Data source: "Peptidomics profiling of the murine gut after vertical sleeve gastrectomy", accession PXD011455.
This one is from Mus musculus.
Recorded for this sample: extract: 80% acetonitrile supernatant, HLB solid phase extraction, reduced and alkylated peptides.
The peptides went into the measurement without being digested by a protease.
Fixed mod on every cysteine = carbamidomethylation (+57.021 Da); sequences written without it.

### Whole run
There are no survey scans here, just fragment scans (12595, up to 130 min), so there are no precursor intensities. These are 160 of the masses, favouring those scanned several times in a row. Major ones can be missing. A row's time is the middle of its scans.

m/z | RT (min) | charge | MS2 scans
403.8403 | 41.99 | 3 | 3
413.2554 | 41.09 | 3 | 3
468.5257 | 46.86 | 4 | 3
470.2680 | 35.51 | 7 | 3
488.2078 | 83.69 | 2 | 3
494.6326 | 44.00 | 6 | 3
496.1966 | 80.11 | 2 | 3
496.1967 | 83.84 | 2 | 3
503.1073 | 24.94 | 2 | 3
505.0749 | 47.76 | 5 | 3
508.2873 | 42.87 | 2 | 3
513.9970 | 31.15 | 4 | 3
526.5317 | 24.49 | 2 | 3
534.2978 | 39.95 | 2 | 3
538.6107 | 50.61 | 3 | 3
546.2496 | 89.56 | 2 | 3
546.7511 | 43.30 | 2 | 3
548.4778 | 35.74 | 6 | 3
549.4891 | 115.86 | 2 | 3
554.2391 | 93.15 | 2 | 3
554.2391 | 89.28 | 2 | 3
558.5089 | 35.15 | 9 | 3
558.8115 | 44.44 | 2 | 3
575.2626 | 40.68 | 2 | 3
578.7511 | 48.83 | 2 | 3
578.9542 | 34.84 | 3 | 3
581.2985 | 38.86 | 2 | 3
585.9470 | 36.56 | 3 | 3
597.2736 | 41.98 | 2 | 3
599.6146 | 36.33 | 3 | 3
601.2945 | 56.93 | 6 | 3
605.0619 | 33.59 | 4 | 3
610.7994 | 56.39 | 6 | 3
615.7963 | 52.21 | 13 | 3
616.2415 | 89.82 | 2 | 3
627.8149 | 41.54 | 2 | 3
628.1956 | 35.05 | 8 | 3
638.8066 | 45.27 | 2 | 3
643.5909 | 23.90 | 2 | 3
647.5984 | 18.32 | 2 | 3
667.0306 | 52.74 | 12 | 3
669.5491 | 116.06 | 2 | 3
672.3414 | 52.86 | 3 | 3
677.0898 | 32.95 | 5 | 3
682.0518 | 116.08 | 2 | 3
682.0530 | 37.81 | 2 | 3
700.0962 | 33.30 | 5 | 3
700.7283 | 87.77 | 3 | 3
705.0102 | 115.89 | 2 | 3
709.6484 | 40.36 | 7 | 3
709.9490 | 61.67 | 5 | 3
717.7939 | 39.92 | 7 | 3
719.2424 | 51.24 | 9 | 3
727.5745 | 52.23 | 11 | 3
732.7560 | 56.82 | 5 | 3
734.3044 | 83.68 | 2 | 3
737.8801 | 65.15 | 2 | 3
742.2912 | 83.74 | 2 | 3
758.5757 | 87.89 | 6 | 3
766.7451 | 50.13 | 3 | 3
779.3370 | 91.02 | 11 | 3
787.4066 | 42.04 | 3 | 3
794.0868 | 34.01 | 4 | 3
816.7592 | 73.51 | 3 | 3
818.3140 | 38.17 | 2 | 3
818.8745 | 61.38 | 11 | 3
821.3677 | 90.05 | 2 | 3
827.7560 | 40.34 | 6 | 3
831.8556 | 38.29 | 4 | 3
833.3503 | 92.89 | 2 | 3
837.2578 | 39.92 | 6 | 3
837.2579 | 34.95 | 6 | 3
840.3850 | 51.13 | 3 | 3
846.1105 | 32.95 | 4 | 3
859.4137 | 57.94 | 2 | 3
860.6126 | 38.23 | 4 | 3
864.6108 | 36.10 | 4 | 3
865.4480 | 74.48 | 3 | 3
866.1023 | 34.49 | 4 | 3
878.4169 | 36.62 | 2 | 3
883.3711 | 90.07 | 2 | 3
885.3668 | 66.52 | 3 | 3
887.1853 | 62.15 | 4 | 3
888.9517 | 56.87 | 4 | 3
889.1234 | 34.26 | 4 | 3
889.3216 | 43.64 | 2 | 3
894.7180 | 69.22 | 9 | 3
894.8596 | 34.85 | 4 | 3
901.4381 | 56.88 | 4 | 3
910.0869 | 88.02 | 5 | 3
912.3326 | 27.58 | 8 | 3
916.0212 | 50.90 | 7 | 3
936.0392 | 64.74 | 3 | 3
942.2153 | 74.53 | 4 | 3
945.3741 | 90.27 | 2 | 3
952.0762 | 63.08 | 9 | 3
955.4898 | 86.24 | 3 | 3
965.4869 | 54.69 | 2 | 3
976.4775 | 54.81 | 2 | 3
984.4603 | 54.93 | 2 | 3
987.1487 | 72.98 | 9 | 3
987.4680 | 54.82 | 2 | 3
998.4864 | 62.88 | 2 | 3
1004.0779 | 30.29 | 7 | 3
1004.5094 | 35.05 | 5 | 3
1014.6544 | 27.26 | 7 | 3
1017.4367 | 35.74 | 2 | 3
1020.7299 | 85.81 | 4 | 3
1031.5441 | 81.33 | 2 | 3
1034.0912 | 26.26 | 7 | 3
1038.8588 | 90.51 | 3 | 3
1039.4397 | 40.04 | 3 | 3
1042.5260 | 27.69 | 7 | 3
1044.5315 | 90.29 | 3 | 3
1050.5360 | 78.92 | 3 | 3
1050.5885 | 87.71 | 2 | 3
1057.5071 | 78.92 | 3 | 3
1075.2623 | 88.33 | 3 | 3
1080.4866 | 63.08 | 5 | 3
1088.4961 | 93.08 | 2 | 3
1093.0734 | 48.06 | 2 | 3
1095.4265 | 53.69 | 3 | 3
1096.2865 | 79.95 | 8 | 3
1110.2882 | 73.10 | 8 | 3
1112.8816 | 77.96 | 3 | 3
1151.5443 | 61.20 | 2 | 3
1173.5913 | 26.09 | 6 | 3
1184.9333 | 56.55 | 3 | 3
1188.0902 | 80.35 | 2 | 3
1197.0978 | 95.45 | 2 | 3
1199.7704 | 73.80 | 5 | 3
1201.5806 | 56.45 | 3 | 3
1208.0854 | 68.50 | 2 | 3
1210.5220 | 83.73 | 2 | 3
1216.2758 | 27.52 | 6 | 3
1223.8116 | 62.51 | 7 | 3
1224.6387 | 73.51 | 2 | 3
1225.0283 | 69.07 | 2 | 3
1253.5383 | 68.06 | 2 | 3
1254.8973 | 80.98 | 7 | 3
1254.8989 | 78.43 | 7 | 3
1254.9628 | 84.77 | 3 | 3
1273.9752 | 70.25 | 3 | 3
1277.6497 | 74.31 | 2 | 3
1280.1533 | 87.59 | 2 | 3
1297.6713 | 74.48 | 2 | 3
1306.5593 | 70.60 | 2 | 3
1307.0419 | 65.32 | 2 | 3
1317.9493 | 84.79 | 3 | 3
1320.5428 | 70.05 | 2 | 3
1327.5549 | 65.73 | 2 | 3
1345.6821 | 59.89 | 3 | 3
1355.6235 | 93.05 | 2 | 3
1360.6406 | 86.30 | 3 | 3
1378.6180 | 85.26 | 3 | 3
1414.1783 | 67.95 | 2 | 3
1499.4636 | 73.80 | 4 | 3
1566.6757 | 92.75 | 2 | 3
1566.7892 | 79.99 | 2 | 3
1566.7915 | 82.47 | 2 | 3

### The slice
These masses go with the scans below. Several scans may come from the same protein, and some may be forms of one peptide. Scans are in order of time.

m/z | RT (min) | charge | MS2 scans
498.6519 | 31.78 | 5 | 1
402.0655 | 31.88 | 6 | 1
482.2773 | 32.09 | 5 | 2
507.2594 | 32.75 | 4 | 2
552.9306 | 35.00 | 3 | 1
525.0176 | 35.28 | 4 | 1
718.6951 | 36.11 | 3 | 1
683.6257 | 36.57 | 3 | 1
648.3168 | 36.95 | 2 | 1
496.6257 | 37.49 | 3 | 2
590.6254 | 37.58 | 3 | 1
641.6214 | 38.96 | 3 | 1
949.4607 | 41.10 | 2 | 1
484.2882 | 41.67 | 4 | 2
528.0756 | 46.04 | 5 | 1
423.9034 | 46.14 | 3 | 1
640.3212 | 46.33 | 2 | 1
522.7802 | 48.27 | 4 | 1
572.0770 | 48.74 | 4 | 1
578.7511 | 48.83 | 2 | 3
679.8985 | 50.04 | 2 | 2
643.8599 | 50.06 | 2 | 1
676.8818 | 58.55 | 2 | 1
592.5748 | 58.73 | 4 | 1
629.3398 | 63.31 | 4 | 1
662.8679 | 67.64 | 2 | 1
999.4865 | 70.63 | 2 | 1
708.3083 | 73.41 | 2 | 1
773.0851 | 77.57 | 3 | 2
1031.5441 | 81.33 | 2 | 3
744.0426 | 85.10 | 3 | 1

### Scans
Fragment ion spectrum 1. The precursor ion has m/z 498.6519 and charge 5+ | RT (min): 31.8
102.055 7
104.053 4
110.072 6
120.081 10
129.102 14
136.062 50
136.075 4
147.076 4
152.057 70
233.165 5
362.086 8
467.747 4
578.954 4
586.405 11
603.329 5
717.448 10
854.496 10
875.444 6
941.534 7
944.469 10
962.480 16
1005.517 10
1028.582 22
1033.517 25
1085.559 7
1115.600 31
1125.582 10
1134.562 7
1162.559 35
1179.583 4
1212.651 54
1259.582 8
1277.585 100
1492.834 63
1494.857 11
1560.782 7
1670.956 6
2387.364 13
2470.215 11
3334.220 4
What it could be: {"ARERFSQSAEDPSSSHMGIKIR": 0.99}
Source protein: Seminal vesicle secretory protein 5 (Svs5, P30933)
Assigned peaks:
102.055,imm(E)
104.053,imm(M)
110.072,imm(H)
120.081,imm(F)
586.405,y5
717.448,y6
854.496,y7
875.444,b7
941.534,y8
944.469,b8-H2O
962.480,b8
1005.517,a9
1033.517,b9
1115.600,y10
1134.562,a10
1162.559,b10
1212.651,y11
1259.582,b11-H2O
1277.585,b11

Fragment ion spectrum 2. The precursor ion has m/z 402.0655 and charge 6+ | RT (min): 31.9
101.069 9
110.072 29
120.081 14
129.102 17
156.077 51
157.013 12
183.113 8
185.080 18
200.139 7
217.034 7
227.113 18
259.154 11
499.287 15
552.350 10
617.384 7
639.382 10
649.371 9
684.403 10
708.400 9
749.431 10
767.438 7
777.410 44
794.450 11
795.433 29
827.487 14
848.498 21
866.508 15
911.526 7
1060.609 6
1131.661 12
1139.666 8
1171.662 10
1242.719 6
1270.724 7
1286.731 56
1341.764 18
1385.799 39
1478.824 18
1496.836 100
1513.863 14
What it could be: {"PSKGPLQSVQVFGRKKTATAVAH": 0.90}
Source protein: Small ribosomal subunit protein uS9 (Rps16, P14131)
Assigned peaks:
110.072,imm(H)
120.081,imm(F)
156.077,y1
227.113,y2
684.403,y13-H2O^2+
708.400,b7
767.438,a8
795.433,b8
911.526,b17-NH3^2+
1139.666,y11
1286.731,y12
1385.799,y13
1496.836,y14-NH3
1513.863,y14

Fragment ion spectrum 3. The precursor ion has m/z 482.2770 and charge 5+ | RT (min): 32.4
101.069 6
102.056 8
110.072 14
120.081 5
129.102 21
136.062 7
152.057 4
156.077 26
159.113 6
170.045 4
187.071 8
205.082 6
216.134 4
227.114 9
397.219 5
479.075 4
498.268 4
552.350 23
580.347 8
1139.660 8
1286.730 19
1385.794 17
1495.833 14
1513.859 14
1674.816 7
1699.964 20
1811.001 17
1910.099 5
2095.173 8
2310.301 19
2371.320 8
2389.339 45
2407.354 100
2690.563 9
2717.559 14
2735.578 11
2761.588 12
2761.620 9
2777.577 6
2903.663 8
The same neutral mass as scan 2, at another charge and at about the same time. Shared peaks include that scan's y1, y2, y11, y12, y13 and y14.
What it could be: {"PSKGPLQSVQVFGRKKTATAVAH": 0.99}
Source protein: Small ribosomal subunit protein uS9 (Rps16, P14131)
Assigned peaks:
101.069,imm(Q)
110.072,imm(H)
120.081,imm(F)
156.077,y1
227.114,y2
397.219,y4
498.268,y5
552.350,a6
580.347,b6
1139.660,y11
1286.730,y12
1385.794,y13
1495.833,y14-H2O
1513.859,y14
1699.964,y16
1811.001,y17-NH3
1910.099,b18
2095.173,y20
2310.301,y22
2407.354,parent

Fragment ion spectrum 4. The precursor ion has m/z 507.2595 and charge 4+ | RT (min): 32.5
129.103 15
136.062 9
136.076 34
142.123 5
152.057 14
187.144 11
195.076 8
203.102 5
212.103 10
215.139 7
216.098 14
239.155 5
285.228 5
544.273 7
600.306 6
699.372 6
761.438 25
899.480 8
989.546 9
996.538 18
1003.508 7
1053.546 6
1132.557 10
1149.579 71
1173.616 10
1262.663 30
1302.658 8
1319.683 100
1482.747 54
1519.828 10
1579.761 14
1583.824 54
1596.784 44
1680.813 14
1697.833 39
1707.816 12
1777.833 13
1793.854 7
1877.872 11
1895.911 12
What it could be: {"ITNTNYGICLDSRRSKQ": 0.99}
Source protein: Colipase (Clps, Q9CQC2)
Assigned peaks:
136.076,imm(Y)
187.144,a2
215.139,b2
216.098,TN internal
544.273,b5
761.438,y6
989.546,y8
1149.579,y9
1262.663,y10
1302.658,y11-NH3
1319.683,y11
1482.747,y12
1579.761,y13-NH3
1596.784,y13
1680.813,y14-NH3
1697.833,y14
1895.911,y16-NH3

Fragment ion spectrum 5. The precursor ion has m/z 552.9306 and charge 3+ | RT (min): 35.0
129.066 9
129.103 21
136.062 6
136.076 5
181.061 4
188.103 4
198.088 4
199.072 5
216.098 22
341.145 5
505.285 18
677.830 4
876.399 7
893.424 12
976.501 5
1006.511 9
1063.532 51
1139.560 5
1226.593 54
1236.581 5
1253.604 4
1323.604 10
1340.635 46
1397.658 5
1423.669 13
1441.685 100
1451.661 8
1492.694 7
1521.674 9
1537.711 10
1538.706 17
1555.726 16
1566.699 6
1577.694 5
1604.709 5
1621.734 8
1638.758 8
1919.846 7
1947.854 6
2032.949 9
What it could be: {"TNTNYGICLDSRRS": 0.99}
Source protein: Colipase (Clps, Q9CQC2)
Assigned peaks:
136.076,imm(Y)
188.103,a2
198.088,b2-H2O
199.072,b2-NH3
216.098,b2
505.285,y4
876.399,y7-NH3
893.424,y7
1006.511,y8
1063.532,y9
1226.593,y10
1323.604,y11-NH3
1340.635,y11
1423.669,y12-H2O
1441.685,y12
1537.711,y13-H2O
1538.706,y13-NH3
1555.726,y13

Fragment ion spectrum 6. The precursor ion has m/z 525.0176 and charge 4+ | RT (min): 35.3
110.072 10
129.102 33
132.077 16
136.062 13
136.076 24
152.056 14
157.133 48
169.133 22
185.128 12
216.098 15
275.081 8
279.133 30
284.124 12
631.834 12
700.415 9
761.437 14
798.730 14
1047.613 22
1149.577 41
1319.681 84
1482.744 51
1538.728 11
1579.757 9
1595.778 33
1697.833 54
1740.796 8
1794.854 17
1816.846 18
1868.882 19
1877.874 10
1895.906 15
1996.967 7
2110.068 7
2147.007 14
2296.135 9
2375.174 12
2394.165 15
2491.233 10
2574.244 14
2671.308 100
Compared with scan 4, this peptide measures about 71.03 Da heavier. Recurring here: scan 4's y6, y9, y11, y12 and y14.
What it could be: {"AITNTNYGICLDSRRSKQ": 0.90}
Source protein: Colipase (Clps, Q9CQC2)
Assigned peaks:
136.076,imm(Y)
157.133,a2
185.128,b2
216.098,TN internal
631.834,y10^2+
761.437,y6
1149.577,y9
1319.681,y11
1482.744,y12
1579.757,b14
1697.833,y14
1794.854,y15-NH3
1895.906,y16-NH3

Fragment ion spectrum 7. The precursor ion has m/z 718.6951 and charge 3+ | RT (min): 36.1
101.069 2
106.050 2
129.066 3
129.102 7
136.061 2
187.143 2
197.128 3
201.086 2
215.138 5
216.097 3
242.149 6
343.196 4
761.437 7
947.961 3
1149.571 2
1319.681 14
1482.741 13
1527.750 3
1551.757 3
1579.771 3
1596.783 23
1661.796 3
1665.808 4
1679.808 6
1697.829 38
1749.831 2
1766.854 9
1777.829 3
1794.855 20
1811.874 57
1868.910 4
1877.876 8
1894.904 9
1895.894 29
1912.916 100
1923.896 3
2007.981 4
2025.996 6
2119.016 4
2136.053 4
Relative to scan 6, this peptide measures about 57.02 Da heavier. Shared peaks include scan 6's y6, y9, y11, y12 and y14. Shifted by that mass: that scan's b2 to 242.149 (b3 here).
What it could be: {"GAITNTNYGICLDSRRSKQ": 0.99}
Source protein: Colipase (Clps, Q9CQC2)
Assigned peaks:
101.069,a2
129.066,b2
187.143,IT-CO internal
197.128,IT-H2O internal
215.138,IT internal
216.097,TN internal
242.149,b3
343.196,b4
761.437,y6
947.961,y16-H2O^2+
1149.571,y9
1319.681,y11
1482.741,y12
1579.771,y13-NH3
1596.783,y13
1679.808,y14-H2O
1697.829,y14
1794.855,y15-NH3
1811.874,y15
1894.904,y16-H2O
1895.894,y16-NH3
1912.916,y16
2007.981,b18
2025.996,y17

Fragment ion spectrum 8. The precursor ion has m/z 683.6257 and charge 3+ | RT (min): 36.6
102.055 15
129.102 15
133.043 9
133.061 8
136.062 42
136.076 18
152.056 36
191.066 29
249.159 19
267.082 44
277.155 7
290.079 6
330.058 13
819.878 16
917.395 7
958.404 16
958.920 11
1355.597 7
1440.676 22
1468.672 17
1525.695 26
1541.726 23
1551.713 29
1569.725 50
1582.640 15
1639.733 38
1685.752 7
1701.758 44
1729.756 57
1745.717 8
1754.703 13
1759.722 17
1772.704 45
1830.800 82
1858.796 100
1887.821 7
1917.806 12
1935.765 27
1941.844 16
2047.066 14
What it could be: {"IYYRCPCERGLTCEGD": 0.99}
Source protein: Colipase (Clps, Q9CQC2)
Assigned peaks:
102.055,imm(E)
133.043,imm(C(cam))
136.076,imm(Y)
191.066,y2
249.159,a2
277.155,b2
290.079,CE internal
958.404,b15^2+
1355.597,b10
1440.676,a11
1468.672,b11
1541.726,a12
1551.713,b12-H2O
1569.725,b12
1701.758,a13
1729.756,b13
1754.703,y14-H2O
1772.704,y14
1830.800,a14
1858.796,b14
1935.765,y15

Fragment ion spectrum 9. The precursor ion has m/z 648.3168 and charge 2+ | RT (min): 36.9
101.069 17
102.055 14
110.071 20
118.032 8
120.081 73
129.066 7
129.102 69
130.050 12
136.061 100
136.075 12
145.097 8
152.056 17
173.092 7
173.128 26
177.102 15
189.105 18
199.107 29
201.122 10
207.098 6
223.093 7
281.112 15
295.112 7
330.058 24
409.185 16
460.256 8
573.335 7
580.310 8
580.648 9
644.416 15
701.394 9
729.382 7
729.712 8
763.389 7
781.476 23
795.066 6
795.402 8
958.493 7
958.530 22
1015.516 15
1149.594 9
What it could be: {"IKM[Oxidation]ALQQEGFD": 0.99}
Source protein: Neuroendocrine convertase 2 (Pcsk2, P21661)
Assigned peaks:
101.069,imm(Q)
102.055,imm(E)
120.081,imm(F)
281.112,y2
460.256,b4
573.335,b5
701.394,b6
958.493,b8
1015.516,b9

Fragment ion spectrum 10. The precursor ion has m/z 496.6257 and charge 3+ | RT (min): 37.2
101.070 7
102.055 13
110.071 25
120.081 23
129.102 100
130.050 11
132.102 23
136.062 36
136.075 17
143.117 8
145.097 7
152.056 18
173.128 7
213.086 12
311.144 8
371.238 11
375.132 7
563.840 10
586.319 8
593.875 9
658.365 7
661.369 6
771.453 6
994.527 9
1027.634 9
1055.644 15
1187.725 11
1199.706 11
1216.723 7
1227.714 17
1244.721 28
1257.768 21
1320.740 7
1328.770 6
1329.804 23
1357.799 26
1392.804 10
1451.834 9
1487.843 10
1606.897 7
What it could be: {"[Acetyl]-STAGKVIKCKAAVL": 0.90}
Source protein: Alcohol dehydrogenase 1 (Adh1, P00329)
Assigned peaks:
102.055,a1
130.050,b1
132.102,y1
213.086,b2-H2O
586.319,b6
593.875,y11^2+
661.369,y6
1257.768,y12

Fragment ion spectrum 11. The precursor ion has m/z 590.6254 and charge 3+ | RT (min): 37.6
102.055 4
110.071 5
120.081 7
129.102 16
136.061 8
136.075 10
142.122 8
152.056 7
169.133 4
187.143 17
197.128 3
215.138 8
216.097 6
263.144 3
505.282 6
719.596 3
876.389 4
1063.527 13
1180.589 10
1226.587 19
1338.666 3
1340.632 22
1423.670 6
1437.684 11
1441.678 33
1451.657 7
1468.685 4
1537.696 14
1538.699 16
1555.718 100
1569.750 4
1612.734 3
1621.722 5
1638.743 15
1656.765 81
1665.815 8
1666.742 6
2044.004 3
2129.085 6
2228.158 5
Compared with scan 5, this peptide measures about 113.08 Da heavier. Shared peaks include that scan's y4, y9, y10, y11, y12 and y13.
What it could be: {"ITNTNYGICLDSRRS": 0.99}
Source protein: Colipase (Clps, Q9CQC2)
Assigned peaks:
136.075,imm(Y)
187.143,a2
197.128,b2-H2O
215.138,b2
216.097,TN internal
505.282,y4
876.389,y7-NH3
1063.527,y9
1226.587,y10
1340.632,y11
1423.670,y12-H2O
1441.678,y12
1538.699,y13-NH3
1555.718,y13
1638.743,y14-H2O
1656.765,y14

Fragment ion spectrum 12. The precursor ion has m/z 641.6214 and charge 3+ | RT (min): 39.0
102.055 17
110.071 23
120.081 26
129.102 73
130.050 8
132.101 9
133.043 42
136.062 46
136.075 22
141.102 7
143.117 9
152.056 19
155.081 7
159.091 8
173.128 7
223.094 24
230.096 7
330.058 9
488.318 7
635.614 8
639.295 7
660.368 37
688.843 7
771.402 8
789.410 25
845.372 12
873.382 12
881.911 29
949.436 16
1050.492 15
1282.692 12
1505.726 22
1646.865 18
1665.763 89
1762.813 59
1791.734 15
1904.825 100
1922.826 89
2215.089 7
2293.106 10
What it could be: {"CPCERGLTCEGDRSII": 0.99}
Source protein: Colipase (Clps, Q9CQC2)
Assigned peaks:
102.055,imm(E)
132.101,y1
133.043,a1
230.096,a2
488.318,y4
635.614,parent-H2O^3+
660.368,y6
688.843,y12^2+
771.402,y7-H2O
789.410,y7
845.372,a7
873.382,b7
881.911,y15^2+
949.436,y8
1050.492,y9
1505.726,y13
1665.763,y14
1762.813,y15
1791.734,b15

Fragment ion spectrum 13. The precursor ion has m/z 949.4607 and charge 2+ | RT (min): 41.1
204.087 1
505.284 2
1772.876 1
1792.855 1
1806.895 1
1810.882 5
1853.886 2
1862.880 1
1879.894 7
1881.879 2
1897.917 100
What it could be: {"GAITNTNYGICLDSRRS": 0.60}
Source protein: Colipase (Clps, Q9CQC2), if the peptide is right
Assigned peaks:
505.284,y4
1792.855,b16
1897.917,parent

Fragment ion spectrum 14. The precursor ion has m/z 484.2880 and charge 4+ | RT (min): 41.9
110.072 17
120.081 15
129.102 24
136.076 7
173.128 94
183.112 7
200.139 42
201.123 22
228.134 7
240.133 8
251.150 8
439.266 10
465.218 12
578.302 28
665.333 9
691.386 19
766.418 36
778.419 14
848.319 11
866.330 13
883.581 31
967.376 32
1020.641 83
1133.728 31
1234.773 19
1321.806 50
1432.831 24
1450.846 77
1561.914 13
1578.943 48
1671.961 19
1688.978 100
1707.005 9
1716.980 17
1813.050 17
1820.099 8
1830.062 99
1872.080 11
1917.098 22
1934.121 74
What it could be: {"NIQKESTLHLVLRLRGG": 0.99}
Source protein: Ubiquitin-ribosomal protein eL40 fusion protein (Uba52, P62984) (or a close relative)
Assigned peaks:
110.072,imm(H)
200.139,a2
228.134,b2
251.150,LH internal
883.581,y8
1020.641,y9
1133.728,y10
1234.773,y11
1321.806,y12
1432.831,y13-H2O
1450.846,y13
1561.914,y14-NH3
1578.943,y14
1688.978,y15-H2O
1707.005,y15
1820.099,y16
1934.121,parent

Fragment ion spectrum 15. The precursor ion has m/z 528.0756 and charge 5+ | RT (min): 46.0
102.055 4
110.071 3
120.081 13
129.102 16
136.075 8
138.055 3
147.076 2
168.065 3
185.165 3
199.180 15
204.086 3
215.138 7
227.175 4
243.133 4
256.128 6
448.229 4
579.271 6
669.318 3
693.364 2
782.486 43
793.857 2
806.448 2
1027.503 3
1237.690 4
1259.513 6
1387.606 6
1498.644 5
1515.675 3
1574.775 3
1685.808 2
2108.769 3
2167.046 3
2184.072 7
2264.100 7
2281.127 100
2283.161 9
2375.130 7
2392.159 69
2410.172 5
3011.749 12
What it could be: {"IIEPSLRQLAQKYNCDKMICR": 0.90}
Source protein: Ubiquitin-ribosomal protein eL40 fusion protein (Uba52, P62984)
Assigned peaks:
102.055,imm(E)
136.075,imm(Y)
199.180,a2
215.138,IE-CO internal
227.175,b2
243.133,IE internal
448.229,y3
579.271,y4
793.857,y12^2+
1259.513,y9
1387.606,y10
1498.644,y11-NH3
1515.675,y11
2167.046,y17-NH3
2184.072,y17
2264.100,y18-NH3
2281.127,y18
2392.159,y19-H2O
2410.172,y19

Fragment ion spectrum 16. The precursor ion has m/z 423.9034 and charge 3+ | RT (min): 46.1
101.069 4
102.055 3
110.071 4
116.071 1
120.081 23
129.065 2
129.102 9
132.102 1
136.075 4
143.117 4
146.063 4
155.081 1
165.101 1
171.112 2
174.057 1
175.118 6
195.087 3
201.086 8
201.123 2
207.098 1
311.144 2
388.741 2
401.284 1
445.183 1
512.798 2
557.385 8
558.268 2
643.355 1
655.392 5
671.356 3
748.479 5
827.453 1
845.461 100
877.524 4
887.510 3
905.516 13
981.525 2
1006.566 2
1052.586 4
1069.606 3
What it could be: {"GHKLGLGLEFQA": 0.90}
Source protein: Non-selective voltage-gated ion channel VDAC1 (Vdac1, Q60932)
Assigned peaks:
102.055,imm(E)
110.071,imm(H)
120.081,imm(F)
195.087,b2
201.086,y2-NH3
388.741,b8^2+
877.524,a9
887.510,b9-H2O
905.516,b9
1052.586,b10

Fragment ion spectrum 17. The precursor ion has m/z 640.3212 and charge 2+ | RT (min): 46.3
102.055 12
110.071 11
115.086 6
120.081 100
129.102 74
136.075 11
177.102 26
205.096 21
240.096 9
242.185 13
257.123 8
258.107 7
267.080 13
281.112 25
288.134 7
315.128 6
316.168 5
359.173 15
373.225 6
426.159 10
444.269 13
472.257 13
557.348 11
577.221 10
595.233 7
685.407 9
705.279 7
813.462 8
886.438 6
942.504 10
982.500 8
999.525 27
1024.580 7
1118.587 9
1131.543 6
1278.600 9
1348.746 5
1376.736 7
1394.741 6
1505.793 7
Relative to scan 9, the neutral mass is about 15.99 Da lighter. Recurring here: that scan's y2. Shifted by that mass: scan 9's b5 to 557.348, b6 to 685.407, b8 to 942.504, b9 to 999.525.
What it could be: {"IKMALQQEGFD": 0.99}
Source protein: Neuroendocrine convertase 2 (Pcsk2, P21661)
Assigned peaks:
102.055,imm(E)
120.081,imm(F)
177.102,GF-CO internal
205.096,GF internal
240.096,QE-H2O internal
242.185,b2
257.123,QQ internal
258.107,QE internal
281.112,y2
315.128,QEG internal
316.168,MAL internal
373.225,b3
557.348,b5
577.221,y5-H2O
595.233,y5
685.407,b6
705.279,y6-H2O
813.462,b7
942.504,b8
982.500,b9-NH3
999.525,b9

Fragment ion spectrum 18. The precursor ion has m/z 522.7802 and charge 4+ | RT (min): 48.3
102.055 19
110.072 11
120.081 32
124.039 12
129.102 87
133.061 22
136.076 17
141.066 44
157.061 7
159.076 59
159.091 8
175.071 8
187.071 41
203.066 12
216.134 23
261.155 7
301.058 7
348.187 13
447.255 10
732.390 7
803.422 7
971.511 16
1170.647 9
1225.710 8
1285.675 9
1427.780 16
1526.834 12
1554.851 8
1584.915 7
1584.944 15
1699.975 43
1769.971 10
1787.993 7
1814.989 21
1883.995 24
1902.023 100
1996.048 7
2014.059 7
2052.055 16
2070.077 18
What it could be: {"GESDDSILRLAKADGIVSKN": 0.99}
Source protein: Small ribosomal subunit protein eS21 (Rps21, Q9CQR2)
Assigned peaks:
102.055,imm(E)
133.061,y1
159.076,a2
175.071,SD-CO internal
187.071,b2
203.066,SD internal
216.134,SK internal
261.155,y2
348.187,y3
447.255,y4
732.390,y7
803.422,y8
1285.675,b12
1584.944,y15
1699.975,y16
1814.989,y17
1883.995,y18-H2O
1902.023,y18
2014.059,y19-NH3

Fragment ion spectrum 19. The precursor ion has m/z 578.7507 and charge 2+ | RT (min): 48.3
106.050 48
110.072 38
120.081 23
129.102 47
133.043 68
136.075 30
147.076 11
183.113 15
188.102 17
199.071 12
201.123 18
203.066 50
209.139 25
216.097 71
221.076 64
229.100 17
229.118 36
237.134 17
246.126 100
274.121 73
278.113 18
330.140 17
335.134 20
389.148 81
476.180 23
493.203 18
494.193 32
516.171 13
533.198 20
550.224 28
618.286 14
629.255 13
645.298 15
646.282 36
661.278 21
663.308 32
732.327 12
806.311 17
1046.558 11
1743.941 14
What it could be: {"NTNYGICLDS": 0.99}
Source protein: Colipase (Clps, Q9CQC2)
Assigned peaks:
106.050,y1
133.043,imm(C(cam))
136.075,imm(Y)
188.102,a2
199.071,b2-NH3
201.123,LD-CO internal
203.066,y2-H2O
216.097,b2
221.076,y2
229.118,LD internal
246.126,IC-CO internal
274.121,IC internal
278.113,NY internal
330.140,b3
335.134,NYG internal
389.148,CLD internal
476.180,b4-NH3
493.203,b4
494.193,y4
533.198,b5-NH3
550.224,b5
645.298,b6-H2O
646.282,b6-NH3
663.308,b6
806.311,b7-NH3

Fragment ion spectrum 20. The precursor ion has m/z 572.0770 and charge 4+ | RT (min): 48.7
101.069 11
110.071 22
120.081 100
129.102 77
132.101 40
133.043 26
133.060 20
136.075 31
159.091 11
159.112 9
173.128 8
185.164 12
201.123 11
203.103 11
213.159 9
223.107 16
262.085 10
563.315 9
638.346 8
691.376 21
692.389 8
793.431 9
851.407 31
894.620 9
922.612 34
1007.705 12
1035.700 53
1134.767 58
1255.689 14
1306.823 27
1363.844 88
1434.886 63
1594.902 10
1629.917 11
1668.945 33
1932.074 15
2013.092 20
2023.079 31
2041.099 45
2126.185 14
What it could be: {"[Acetyl]-AAIRKKLVIVGDGACGKTCLL": 0.90}
Source protein: Transforming protein RhoA (Rhoa, Q9QUI0) (or a close relative)
Assigned peaks:
132.101,y1
133.043,imm(C(cam))
185.164,LV-CO internal
213.159,LV internal
262.085,TC internal
691.376,y6
851.407,y7
894.620,a8
922.612,b8
1007.705,a9
1035.700,b9
1134.767,b10
1306.823,b12
1363.844,b13
1434.886,b14
1594.902,b15
2013.092,a19
2023.079,b19-H2O
2041.099,b19

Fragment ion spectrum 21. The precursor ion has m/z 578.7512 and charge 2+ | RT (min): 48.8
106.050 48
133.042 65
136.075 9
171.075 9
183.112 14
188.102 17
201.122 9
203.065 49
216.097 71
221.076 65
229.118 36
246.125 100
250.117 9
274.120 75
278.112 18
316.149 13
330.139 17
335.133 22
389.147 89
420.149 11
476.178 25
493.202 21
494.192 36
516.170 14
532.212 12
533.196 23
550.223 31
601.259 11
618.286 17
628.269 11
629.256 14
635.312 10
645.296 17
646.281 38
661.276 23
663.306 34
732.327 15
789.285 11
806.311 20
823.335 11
Same precursor as scan 19. Shared peaks include scan 19's b2, b3, b4, b5, b6, y1, y2 and y4.
What it could be: {"NTNYGICLDS": 0.99}
Source protein: Colipase (Clps, Q9CQC2)
Assigned peaks:
106.050,y1
133.042,imm(C(cam))
136.075,imm(Y)
188.102,a2
201.122,LD-CO internal
203.065,y2-H2O
216.097,b2
221.076,y2
229.118,LD internal
246.125,IC-CO internal
250.117,NY-CO internal
274.120,IC internal
278.112,NY internal
316.149,y3-H2O
330.139,b3
335.133,NYG internal
389.147,CLD internal
476.178,b4-NH3
493.202,b4
494.192,y4
532.212,b5-H2O
533.196,b5-NH3
550.223,b5
635.312,a6
645.296,b6-H2O
646.281,b6-NH3
663.306,b6
806.311,b7-NH3
823.335,b7

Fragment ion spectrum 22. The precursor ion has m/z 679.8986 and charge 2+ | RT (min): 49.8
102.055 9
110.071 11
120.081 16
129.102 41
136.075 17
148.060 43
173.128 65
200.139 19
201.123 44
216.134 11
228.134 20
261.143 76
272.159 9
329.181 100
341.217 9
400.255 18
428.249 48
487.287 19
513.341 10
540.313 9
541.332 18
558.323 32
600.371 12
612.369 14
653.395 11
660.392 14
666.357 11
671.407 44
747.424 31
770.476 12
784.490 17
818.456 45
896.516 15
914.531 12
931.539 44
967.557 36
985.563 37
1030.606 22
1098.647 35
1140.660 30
What it could be: {"SIQVLASKSAILE": 0.99}
Source protein: Ribosome-binding protein 1 (Rrbp1, Q99PL5)
Assigned peaks:
102.055,imm(E)
148.060,y1
173.128,a2
200.139,QV-CO internal
201.123,b2
216.134,SK internal
228.134,QV internal
261.143,y2
272.159,LAS internal
329.181,b3
341.217,IQV internal
400.255,a4
428.249,b4
513.341,a5
541.332,b5
612.369,b6
660.392,y6
747.424,y7
818.456,y8
896.516,b9-H2O
914.531,b9
931.539,y9
967.557,b10-H2O
985.563,b10
1030.606,y10
1098.647,b11
1140.660,y11-H2O

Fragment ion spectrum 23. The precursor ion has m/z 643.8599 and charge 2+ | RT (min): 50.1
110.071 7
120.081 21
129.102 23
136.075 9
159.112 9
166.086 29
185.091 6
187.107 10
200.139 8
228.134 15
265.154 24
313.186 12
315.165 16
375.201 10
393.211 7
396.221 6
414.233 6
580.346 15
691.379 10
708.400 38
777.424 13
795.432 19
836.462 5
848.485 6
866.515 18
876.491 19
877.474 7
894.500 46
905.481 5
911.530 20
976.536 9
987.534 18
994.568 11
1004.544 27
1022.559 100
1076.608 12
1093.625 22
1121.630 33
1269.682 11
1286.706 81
Relative to scan 3, this peptide measures about 1120.64 Da lighter. Recurring here: scan 3's b6. Moved by the same mass: that scan's y12 to 166.086 (y1 here), y13 to 265.154 (y2 here), y14 to 393.211 (y3 here).
What it could be: {"PSKGPLQSVQVF": 0.99}
Source protein: Small ribosomal subunit protein uS9 (Rps16, P14131)
Assigned peaks:
120.081,imm(F)
159.112,SV-CO internal
166.086,y1
185.091,b2
187.107,SV internal
200.139,VQ-CO internal
228.134,VQ internal
265.154,y2
313.186,b3
315.165,QSV internal
375.201,y3-H2O
393.211,y3
396.221,GPLQ internal
414.233,SVQV internal
580.346,b6
691.379,b7-NH3
708.400,b7
777.424,b8-H2O
795.432,b8
876.491,b9-H2O
877.474,b9-NH3
894.500,b9
994.568,a10
1004.544,b10-H2O
1022.559,b10
1121.630,b11
1286.706,parent

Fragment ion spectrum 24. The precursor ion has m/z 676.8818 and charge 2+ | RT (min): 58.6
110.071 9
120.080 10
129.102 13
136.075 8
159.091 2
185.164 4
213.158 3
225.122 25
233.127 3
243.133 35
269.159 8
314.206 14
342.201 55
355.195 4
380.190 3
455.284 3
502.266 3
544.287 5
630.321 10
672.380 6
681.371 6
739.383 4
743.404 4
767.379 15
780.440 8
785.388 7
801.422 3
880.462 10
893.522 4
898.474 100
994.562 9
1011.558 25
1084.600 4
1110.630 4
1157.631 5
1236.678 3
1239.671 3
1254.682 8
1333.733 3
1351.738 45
What it could be: {"[Acetyl]-SLVIPEKFQHI": 0.99}
Source protein: Small ribosomal subunit protein uS13 (Rps18, P62270)
Assigned peaks:
110.071,imm(H)
120.080,imm(F)
185.164,LV-CO internal
213.158,LV internal
225.122,b2-H2O
243.133,b2
269.159,y2
314.206,a3
342.201,b3
355.195,PEK internal
380.190,y3-NH3
455.284,b4
502.266,PEKF internal
544.287,y4
630.321,PEKFQ internal
672.380,y5
767.379,PEKFQH internal
801.422,y6
880.462,y7-H2O
898.474,y7
1011.558,y8
1084.600,b9
1110.630,y9

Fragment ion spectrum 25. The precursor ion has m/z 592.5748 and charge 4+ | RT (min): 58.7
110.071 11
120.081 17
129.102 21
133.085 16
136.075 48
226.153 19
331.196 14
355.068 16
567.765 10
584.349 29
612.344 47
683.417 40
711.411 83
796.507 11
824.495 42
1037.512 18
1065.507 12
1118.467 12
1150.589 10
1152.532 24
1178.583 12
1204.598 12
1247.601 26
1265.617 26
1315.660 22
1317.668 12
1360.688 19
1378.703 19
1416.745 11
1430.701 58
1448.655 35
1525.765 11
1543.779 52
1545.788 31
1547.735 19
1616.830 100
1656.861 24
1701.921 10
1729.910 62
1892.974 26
What it could be: {"SGPRTLVLLDNLNVRDTHSLF": 0.90}
Source protein: Dolichyl-diphosphooligosaccharide--protein glycosyltransferase 48 kDa subunit (Ddost, O54734)
Assigned peaks:
110.071,imm(H)
120.081,imm(F)
584.349,a6
612.344,b6
683.417,a7
711.411,b7
824.495,b8
1315.660,y11
1430.701,y12
1525.765,y13-H2O
1543.779,y13
1656.861,y14

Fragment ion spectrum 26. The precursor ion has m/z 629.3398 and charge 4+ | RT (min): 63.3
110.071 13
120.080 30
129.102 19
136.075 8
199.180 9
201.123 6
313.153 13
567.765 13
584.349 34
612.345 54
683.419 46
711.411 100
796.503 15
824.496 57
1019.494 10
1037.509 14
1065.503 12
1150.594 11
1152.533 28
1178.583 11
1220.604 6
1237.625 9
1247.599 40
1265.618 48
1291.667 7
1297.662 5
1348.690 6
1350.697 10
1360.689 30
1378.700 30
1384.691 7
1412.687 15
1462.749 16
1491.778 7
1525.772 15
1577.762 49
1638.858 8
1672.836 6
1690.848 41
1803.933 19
Against scan 25, this peptide measures about 147.06 Da heavier. Shared peaks include that scan's b6, b7 and b8. Moved by the same mass: scan 25's y11 to 1462.749 (y12 here), y12 to 1577.762 (y13 here), y13 to 1690.848 (y14 here), y14 to 1803.933 (y15 here).
What it could be: {"SGPRTLVLLDNLNVRDTHSLFF": 0.90}
Source protein: Dolichyl-diphosphooligosaccharide--protein glycosyltransferase 48 kDa subunit (Ddost, O54734)
Assigned peaks:
110.071,imm(H)
120.080,imm(F)
201.123,SL internal
313.153,y2
584.349,a6
612.345,b6
683.419,a7
711.411,b7
796.503,a8
824.496,b8
1348.690,y11
1462.749,y12
1577.762,y13
1672.836,y14-H2O
1690.848,y14
1803.933,y15

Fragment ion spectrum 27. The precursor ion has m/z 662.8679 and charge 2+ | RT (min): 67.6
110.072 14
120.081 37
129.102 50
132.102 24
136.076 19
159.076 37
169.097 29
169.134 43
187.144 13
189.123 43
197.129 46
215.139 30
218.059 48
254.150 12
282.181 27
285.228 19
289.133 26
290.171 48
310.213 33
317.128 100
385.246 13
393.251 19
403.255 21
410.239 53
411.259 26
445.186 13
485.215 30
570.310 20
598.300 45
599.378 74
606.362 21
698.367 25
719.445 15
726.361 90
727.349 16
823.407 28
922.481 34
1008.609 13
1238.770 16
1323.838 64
What it could be: {"CGVPAIQPVLTGL": 0.99}
Source protein: Chymotrypsinogen B (Ctrb1, Q9CR35)
Assigned peaks:
132.102,y1
159.076,TG internal
169.097,PA internal
169.134,VP-CO internal
187.144,LT-CO internal
189.123,y2
197.129,VP internal
215.139,LT internal
218.059,b2
254.150,GVP internal
282.181,PAI internal
289.133,a3
290.171,y3
310.213,PVL internal
317.128,b3
385.246,y4-H2O
403.255,y4
410.239,PAIQ internal
411.259,PVLT internal
485.215,b5
570.310,a6
598.300,b6
599.378,y6
606.362,PAIQPV internal
698.367,a7
726.361,b7
823.407,b8
922.481,b9
1008.609,y10

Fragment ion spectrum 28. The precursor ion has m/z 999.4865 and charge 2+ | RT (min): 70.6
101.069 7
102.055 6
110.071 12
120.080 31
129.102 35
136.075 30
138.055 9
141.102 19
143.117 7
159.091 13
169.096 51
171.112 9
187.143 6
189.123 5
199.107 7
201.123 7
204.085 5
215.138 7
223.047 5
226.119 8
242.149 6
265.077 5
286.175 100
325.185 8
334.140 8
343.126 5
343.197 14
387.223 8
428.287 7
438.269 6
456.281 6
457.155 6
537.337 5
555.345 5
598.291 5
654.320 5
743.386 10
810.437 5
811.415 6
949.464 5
What it could be: {"TLAGIVSWGSGFCSTSTPAV": 0.90}
Source protein: Chymotrypsinogen B (Ctrb1, Q9CR35)
Assigned peaks:
120.080,imm(F)
141.102,PA-CO internal
159.091,imm(W)
169.096,PA internal
171.112,y2-H2O
187.143,a2
189.123,y2
199.107,TP internal
215.138,b2
242.149,LAG internal
286.175,b3
325.185,b4-H2O
343.197,b4
387.223,y4
428.287,a5
438.269,b5-H2O
456.281,b5
537.337,b6-H2O
555.345,b6

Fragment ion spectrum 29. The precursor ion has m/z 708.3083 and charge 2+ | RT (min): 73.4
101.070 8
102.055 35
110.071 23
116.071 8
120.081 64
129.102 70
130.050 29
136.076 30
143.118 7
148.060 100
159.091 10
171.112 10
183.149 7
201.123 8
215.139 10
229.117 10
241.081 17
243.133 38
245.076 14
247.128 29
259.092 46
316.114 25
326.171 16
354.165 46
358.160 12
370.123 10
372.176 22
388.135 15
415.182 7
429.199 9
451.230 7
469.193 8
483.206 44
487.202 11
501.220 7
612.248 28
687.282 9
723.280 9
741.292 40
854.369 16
What it could be: {"[Gln->pyro-Glu]-QELEEELDEAVE": 0.99}
Source protein: Neuroendocrine convertase 2 (Pcsk2, P21661)
Assigned peaks:
101.070,imm(Q)
102.055,imm(E)
130.050,y1-H2O
143.118,AV-CO internal
148.060,y1
171.112,AV internal
215.139,EL-CO internal
229.117,y2-H2O
241.081,b2
243.133,EL internal
245.076,DE internal
247.128,y2
259.092,EE internal
316.114,DEA internal
326.171,a3
354.165,b3
358.160,ELD internal
370.123,EEE-H2O internal
372.176,ELE internal
388.135,EEE internal
415.182,DEAV internal
429.199,y4-H2O
483.206,b4
487.202,EELD internal
501.220,ELEE internal
612.248,b5
723.280,b6-H2O
741.292,b6
854.369,b7

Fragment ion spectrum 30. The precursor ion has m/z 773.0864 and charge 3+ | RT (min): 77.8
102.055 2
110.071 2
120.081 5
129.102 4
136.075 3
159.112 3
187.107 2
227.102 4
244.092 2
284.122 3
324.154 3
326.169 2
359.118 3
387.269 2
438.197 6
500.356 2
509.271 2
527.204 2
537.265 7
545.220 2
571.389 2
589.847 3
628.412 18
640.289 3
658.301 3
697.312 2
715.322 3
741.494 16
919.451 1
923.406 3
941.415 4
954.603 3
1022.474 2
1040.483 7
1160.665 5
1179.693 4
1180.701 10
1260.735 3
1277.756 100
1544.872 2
What it could be: {"SVDQDLGPEVPPENVLGALLRV": 0.99}
Source protein: ProSAAS (Pcsk1n, Q9QXV0)
Assigned peaks:
102.055,imm(E)
159.112,a2
187.107,b2
227.102,PE internal
244.092,DQ internal
284.122,b3-H2O
324.154,PPE internal
326.169,PEV internal
359.118,DQD internal
387.269,y3
438.197,PPEN internal
500.356,y4
527.204,b5-H2O
537.265,PPENV internal
545.220,b5
571.389,y5
628.412,y6
640.289,b6-H2O
658.301,b6
697.312,b7-H2O
715.322,b7
741.494,y7
923.406,b9-H2O
941.415,b9
954.603,y9
1022.474,b10-H2O
1040.483,b10
1180.701,y11
1260.735,y12-NH3
1277.756,y12

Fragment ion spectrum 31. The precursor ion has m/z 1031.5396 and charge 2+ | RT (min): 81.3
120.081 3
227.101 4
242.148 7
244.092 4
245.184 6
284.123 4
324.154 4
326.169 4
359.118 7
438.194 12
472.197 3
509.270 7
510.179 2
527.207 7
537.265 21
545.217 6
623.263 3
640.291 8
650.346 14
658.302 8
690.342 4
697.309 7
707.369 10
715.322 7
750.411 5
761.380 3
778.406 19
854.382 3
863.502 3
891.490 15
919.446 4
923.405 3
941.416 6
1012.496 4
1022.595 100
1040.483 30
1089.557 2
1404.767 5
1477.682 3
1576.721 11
Against scan 30, the neutral mass is about 255.17 Da lighter. The peaks in common include that scan's b5, b6, b7, b9 and b10. Shifted by that mass: that scan's y4 to 245.184 (y2 here).
What it could be: {"SVDQDLGPEVPPENVLGALL": 0.90}
Source protein: ProSAAS (Pcsk1n, Q9QXV0)
Assigned peaks:
227.101,PE internal
242.148,LGA internal
244.092,DQ internal
245.184,y2
284.123,b3-H2O
324.154,PPE internal
326.169,PEV internal
359.118,DQD internal
438.194,PPEN internal
527.207,b5-H2O
537.265,PPENV internal
545.217,b5
640.291,b6-H2O
650.346,PPENVL internal
658.302,b6
697.309,b7-H2O
715.322,b7
923.405,b9-H2O
941.416,b9
1012.496,a10
1040.483,b10
1404.767,y14
1477.682,b14

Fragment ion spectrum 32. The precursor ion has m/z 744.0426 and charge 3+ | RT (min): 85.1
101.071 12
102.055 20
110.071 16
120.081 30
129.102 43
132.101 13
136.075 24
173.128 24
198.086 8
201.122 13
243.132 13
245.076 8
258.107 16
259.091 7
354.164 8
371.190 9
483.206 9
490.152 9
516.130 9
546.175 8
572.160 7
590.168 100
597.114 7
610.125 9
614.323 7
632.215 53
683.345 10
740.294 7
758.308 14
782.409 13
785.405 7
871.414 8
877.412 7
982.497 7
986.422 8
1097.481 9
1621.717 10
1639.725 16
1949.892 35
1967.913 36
What it could be: {"QELEEELDEAVERSLQSIL": 0.90}
Source protein: Neuroendocrine convertase 2 (Pcsk2, P21661)
Assigned peaks:
101.071,a1
102.055,imm(E)
132.101,y1
258.107,b2
354.164,b3-NH3
371.190,b3
483.206,b4-NH3
614.323,y11-NH3^2+
758.308,b6
877.412,b15-NH3^2+
986.422,b8
1639.725,b14-H2O
1967.913,b17-H2O

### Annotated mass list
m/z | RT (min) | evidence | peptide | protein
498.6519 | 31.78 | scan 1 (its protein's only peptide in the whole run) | ARERFSQSAEDPSSSHMGIKIR | Svs5 (rests on one peptide)
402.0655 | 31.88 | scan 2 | PSKGPLQSVQVFGRKKTATAVAH | Rps16
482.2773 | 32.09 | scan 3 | PSKGPLQSVQVFGRKKTATAVAH | Rps16
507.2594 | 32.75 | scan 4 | ITNTNYGICLDSRRSKQ | Clps
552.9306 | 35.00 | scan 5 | TNTNYGICLDSRRS | Clps
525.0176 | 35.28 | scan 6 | AITNTNYGICLDSRRSKQ | Clps
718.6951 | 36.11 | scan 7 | GAITNTNYGICLDSRRSKQ | Clps
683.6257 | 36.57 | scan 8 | IYYRCPCERGLTCEGD | Clps
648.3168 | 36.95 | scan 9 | IKM[Oxidation]ALQQEGFD | Pcsk2
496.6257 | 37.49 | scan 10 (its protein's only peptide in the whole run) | [Acetyl]-STAGKVIKCKAAVL | Adh1 (rests on one peptide)
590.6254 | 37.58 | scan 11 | ITNTNYGICLDSRRS | Clps
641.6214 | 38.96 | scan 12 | CPCERGLTCEGDRSII | Clps
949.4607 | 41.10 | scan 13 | GAITNTNYGICLDSRRS (uncertain) | Clps, if the peptide is right
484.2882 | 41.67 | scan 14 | NIQKESTLHLVLRLRGG | Uba52 (or a close relative)
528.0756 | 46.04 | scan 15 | IIEPSLRQLAQKYNCDKMICR | Uba52
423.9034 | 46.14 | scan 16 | GHKLGLGLEFQA | Vdac1
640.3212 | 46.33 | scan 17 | IKMALQQEGFD | Pcsk2
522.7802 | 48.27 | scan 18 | GESDDSILRLAKADGIVSKN | Rps21
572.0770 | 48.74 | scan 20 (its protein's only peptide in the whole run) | [Acetyl]-AAIRKKLVIVGDGACGKTCLL | Rhoa (or a close relative) (rests on one peptide)
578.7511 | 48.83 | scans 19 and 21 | NTNYGICLDS | Clps
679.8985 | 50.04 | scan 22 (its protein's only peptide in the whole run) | SIQVLASKSAILE | Rrbp1 (rests on one peptide)
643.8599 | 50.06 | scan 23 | PSKGPLQSVQVF | Rps16
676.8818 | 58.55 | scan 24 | [Acetyl]-SLVIPEKFQHI | Rps18
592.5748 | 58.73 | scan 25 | SGPRTLVLLDNLNVRDTHSLF | Ddost
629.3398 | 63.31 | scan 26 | SGPRTLVLLDNLNVRDTHSLFF | Ddost
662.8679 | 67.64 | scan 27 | CGVPAIQPVLTGL | Ctrb1
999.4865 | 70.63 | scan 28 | TLAGIVSWGSGFCSTSTPAV | Ctrb1
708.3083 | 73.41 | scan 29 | [Gln->pyro-Glu]-QELEEELDEAVE | Pcsk2
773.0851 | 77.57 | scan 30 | SVDQDLGPEVPPENVLGALLRV | Pcsk1n
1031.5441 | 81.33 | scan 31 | SVDQDLGPEVPPENVLGALL | Pcsk1n
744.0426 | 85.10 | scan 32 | QELEEELDEAVERSLQSIL | Pcsk2

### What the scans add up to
- Scans 2, 3 and 23: 2 peptides of Small ribosomal subunit protein uS9 (Rps16, P14131). These scans cover residues 2-24 of its 146 residues.
- Scans 4, 5, 6, 7, 8, 11, 12, 19 and 21: 8 peptides of Colipase (Clps, Q9CQC2). These scans cover residues 75-113 of its 113 residues. Scan 13 may belong here too.
- Scans 9, 17, 29 and 32: 3 peptides of Neuroendocrine convertase 2 (Pcsk2, P21661). These scans cover residues 94-104 and 616-634 of its 637 residues.
- Scans 14 and 15: 2 peptides of Ubiquitin-ribosomal protein eL40 fusion protein (Uba52, P62984). These scans cover residues 60-97 of its 128 residues. 1 of the peptides could also come from a close relative.
- Scans 25 and 26: 2 peptides of Dolichyl-diphosphooligosaccharide--protein glycosyltransferase 48 kDa subunit (Ddost, O54734). These scans cover residues 28-49 of its 441 residues.
- Scans 27 and 28: 2 peptides of Chymotrypsinogen B (Ctrb1, Q9CR35). These scans cover residues 19-31 and 226-245 of its 263 residues.
- Scans 30 and 31: 2 peptides of ProSAAS (Pcsk1n, Q9QXV0). These scans cover residues 219-240 of its 258 residues.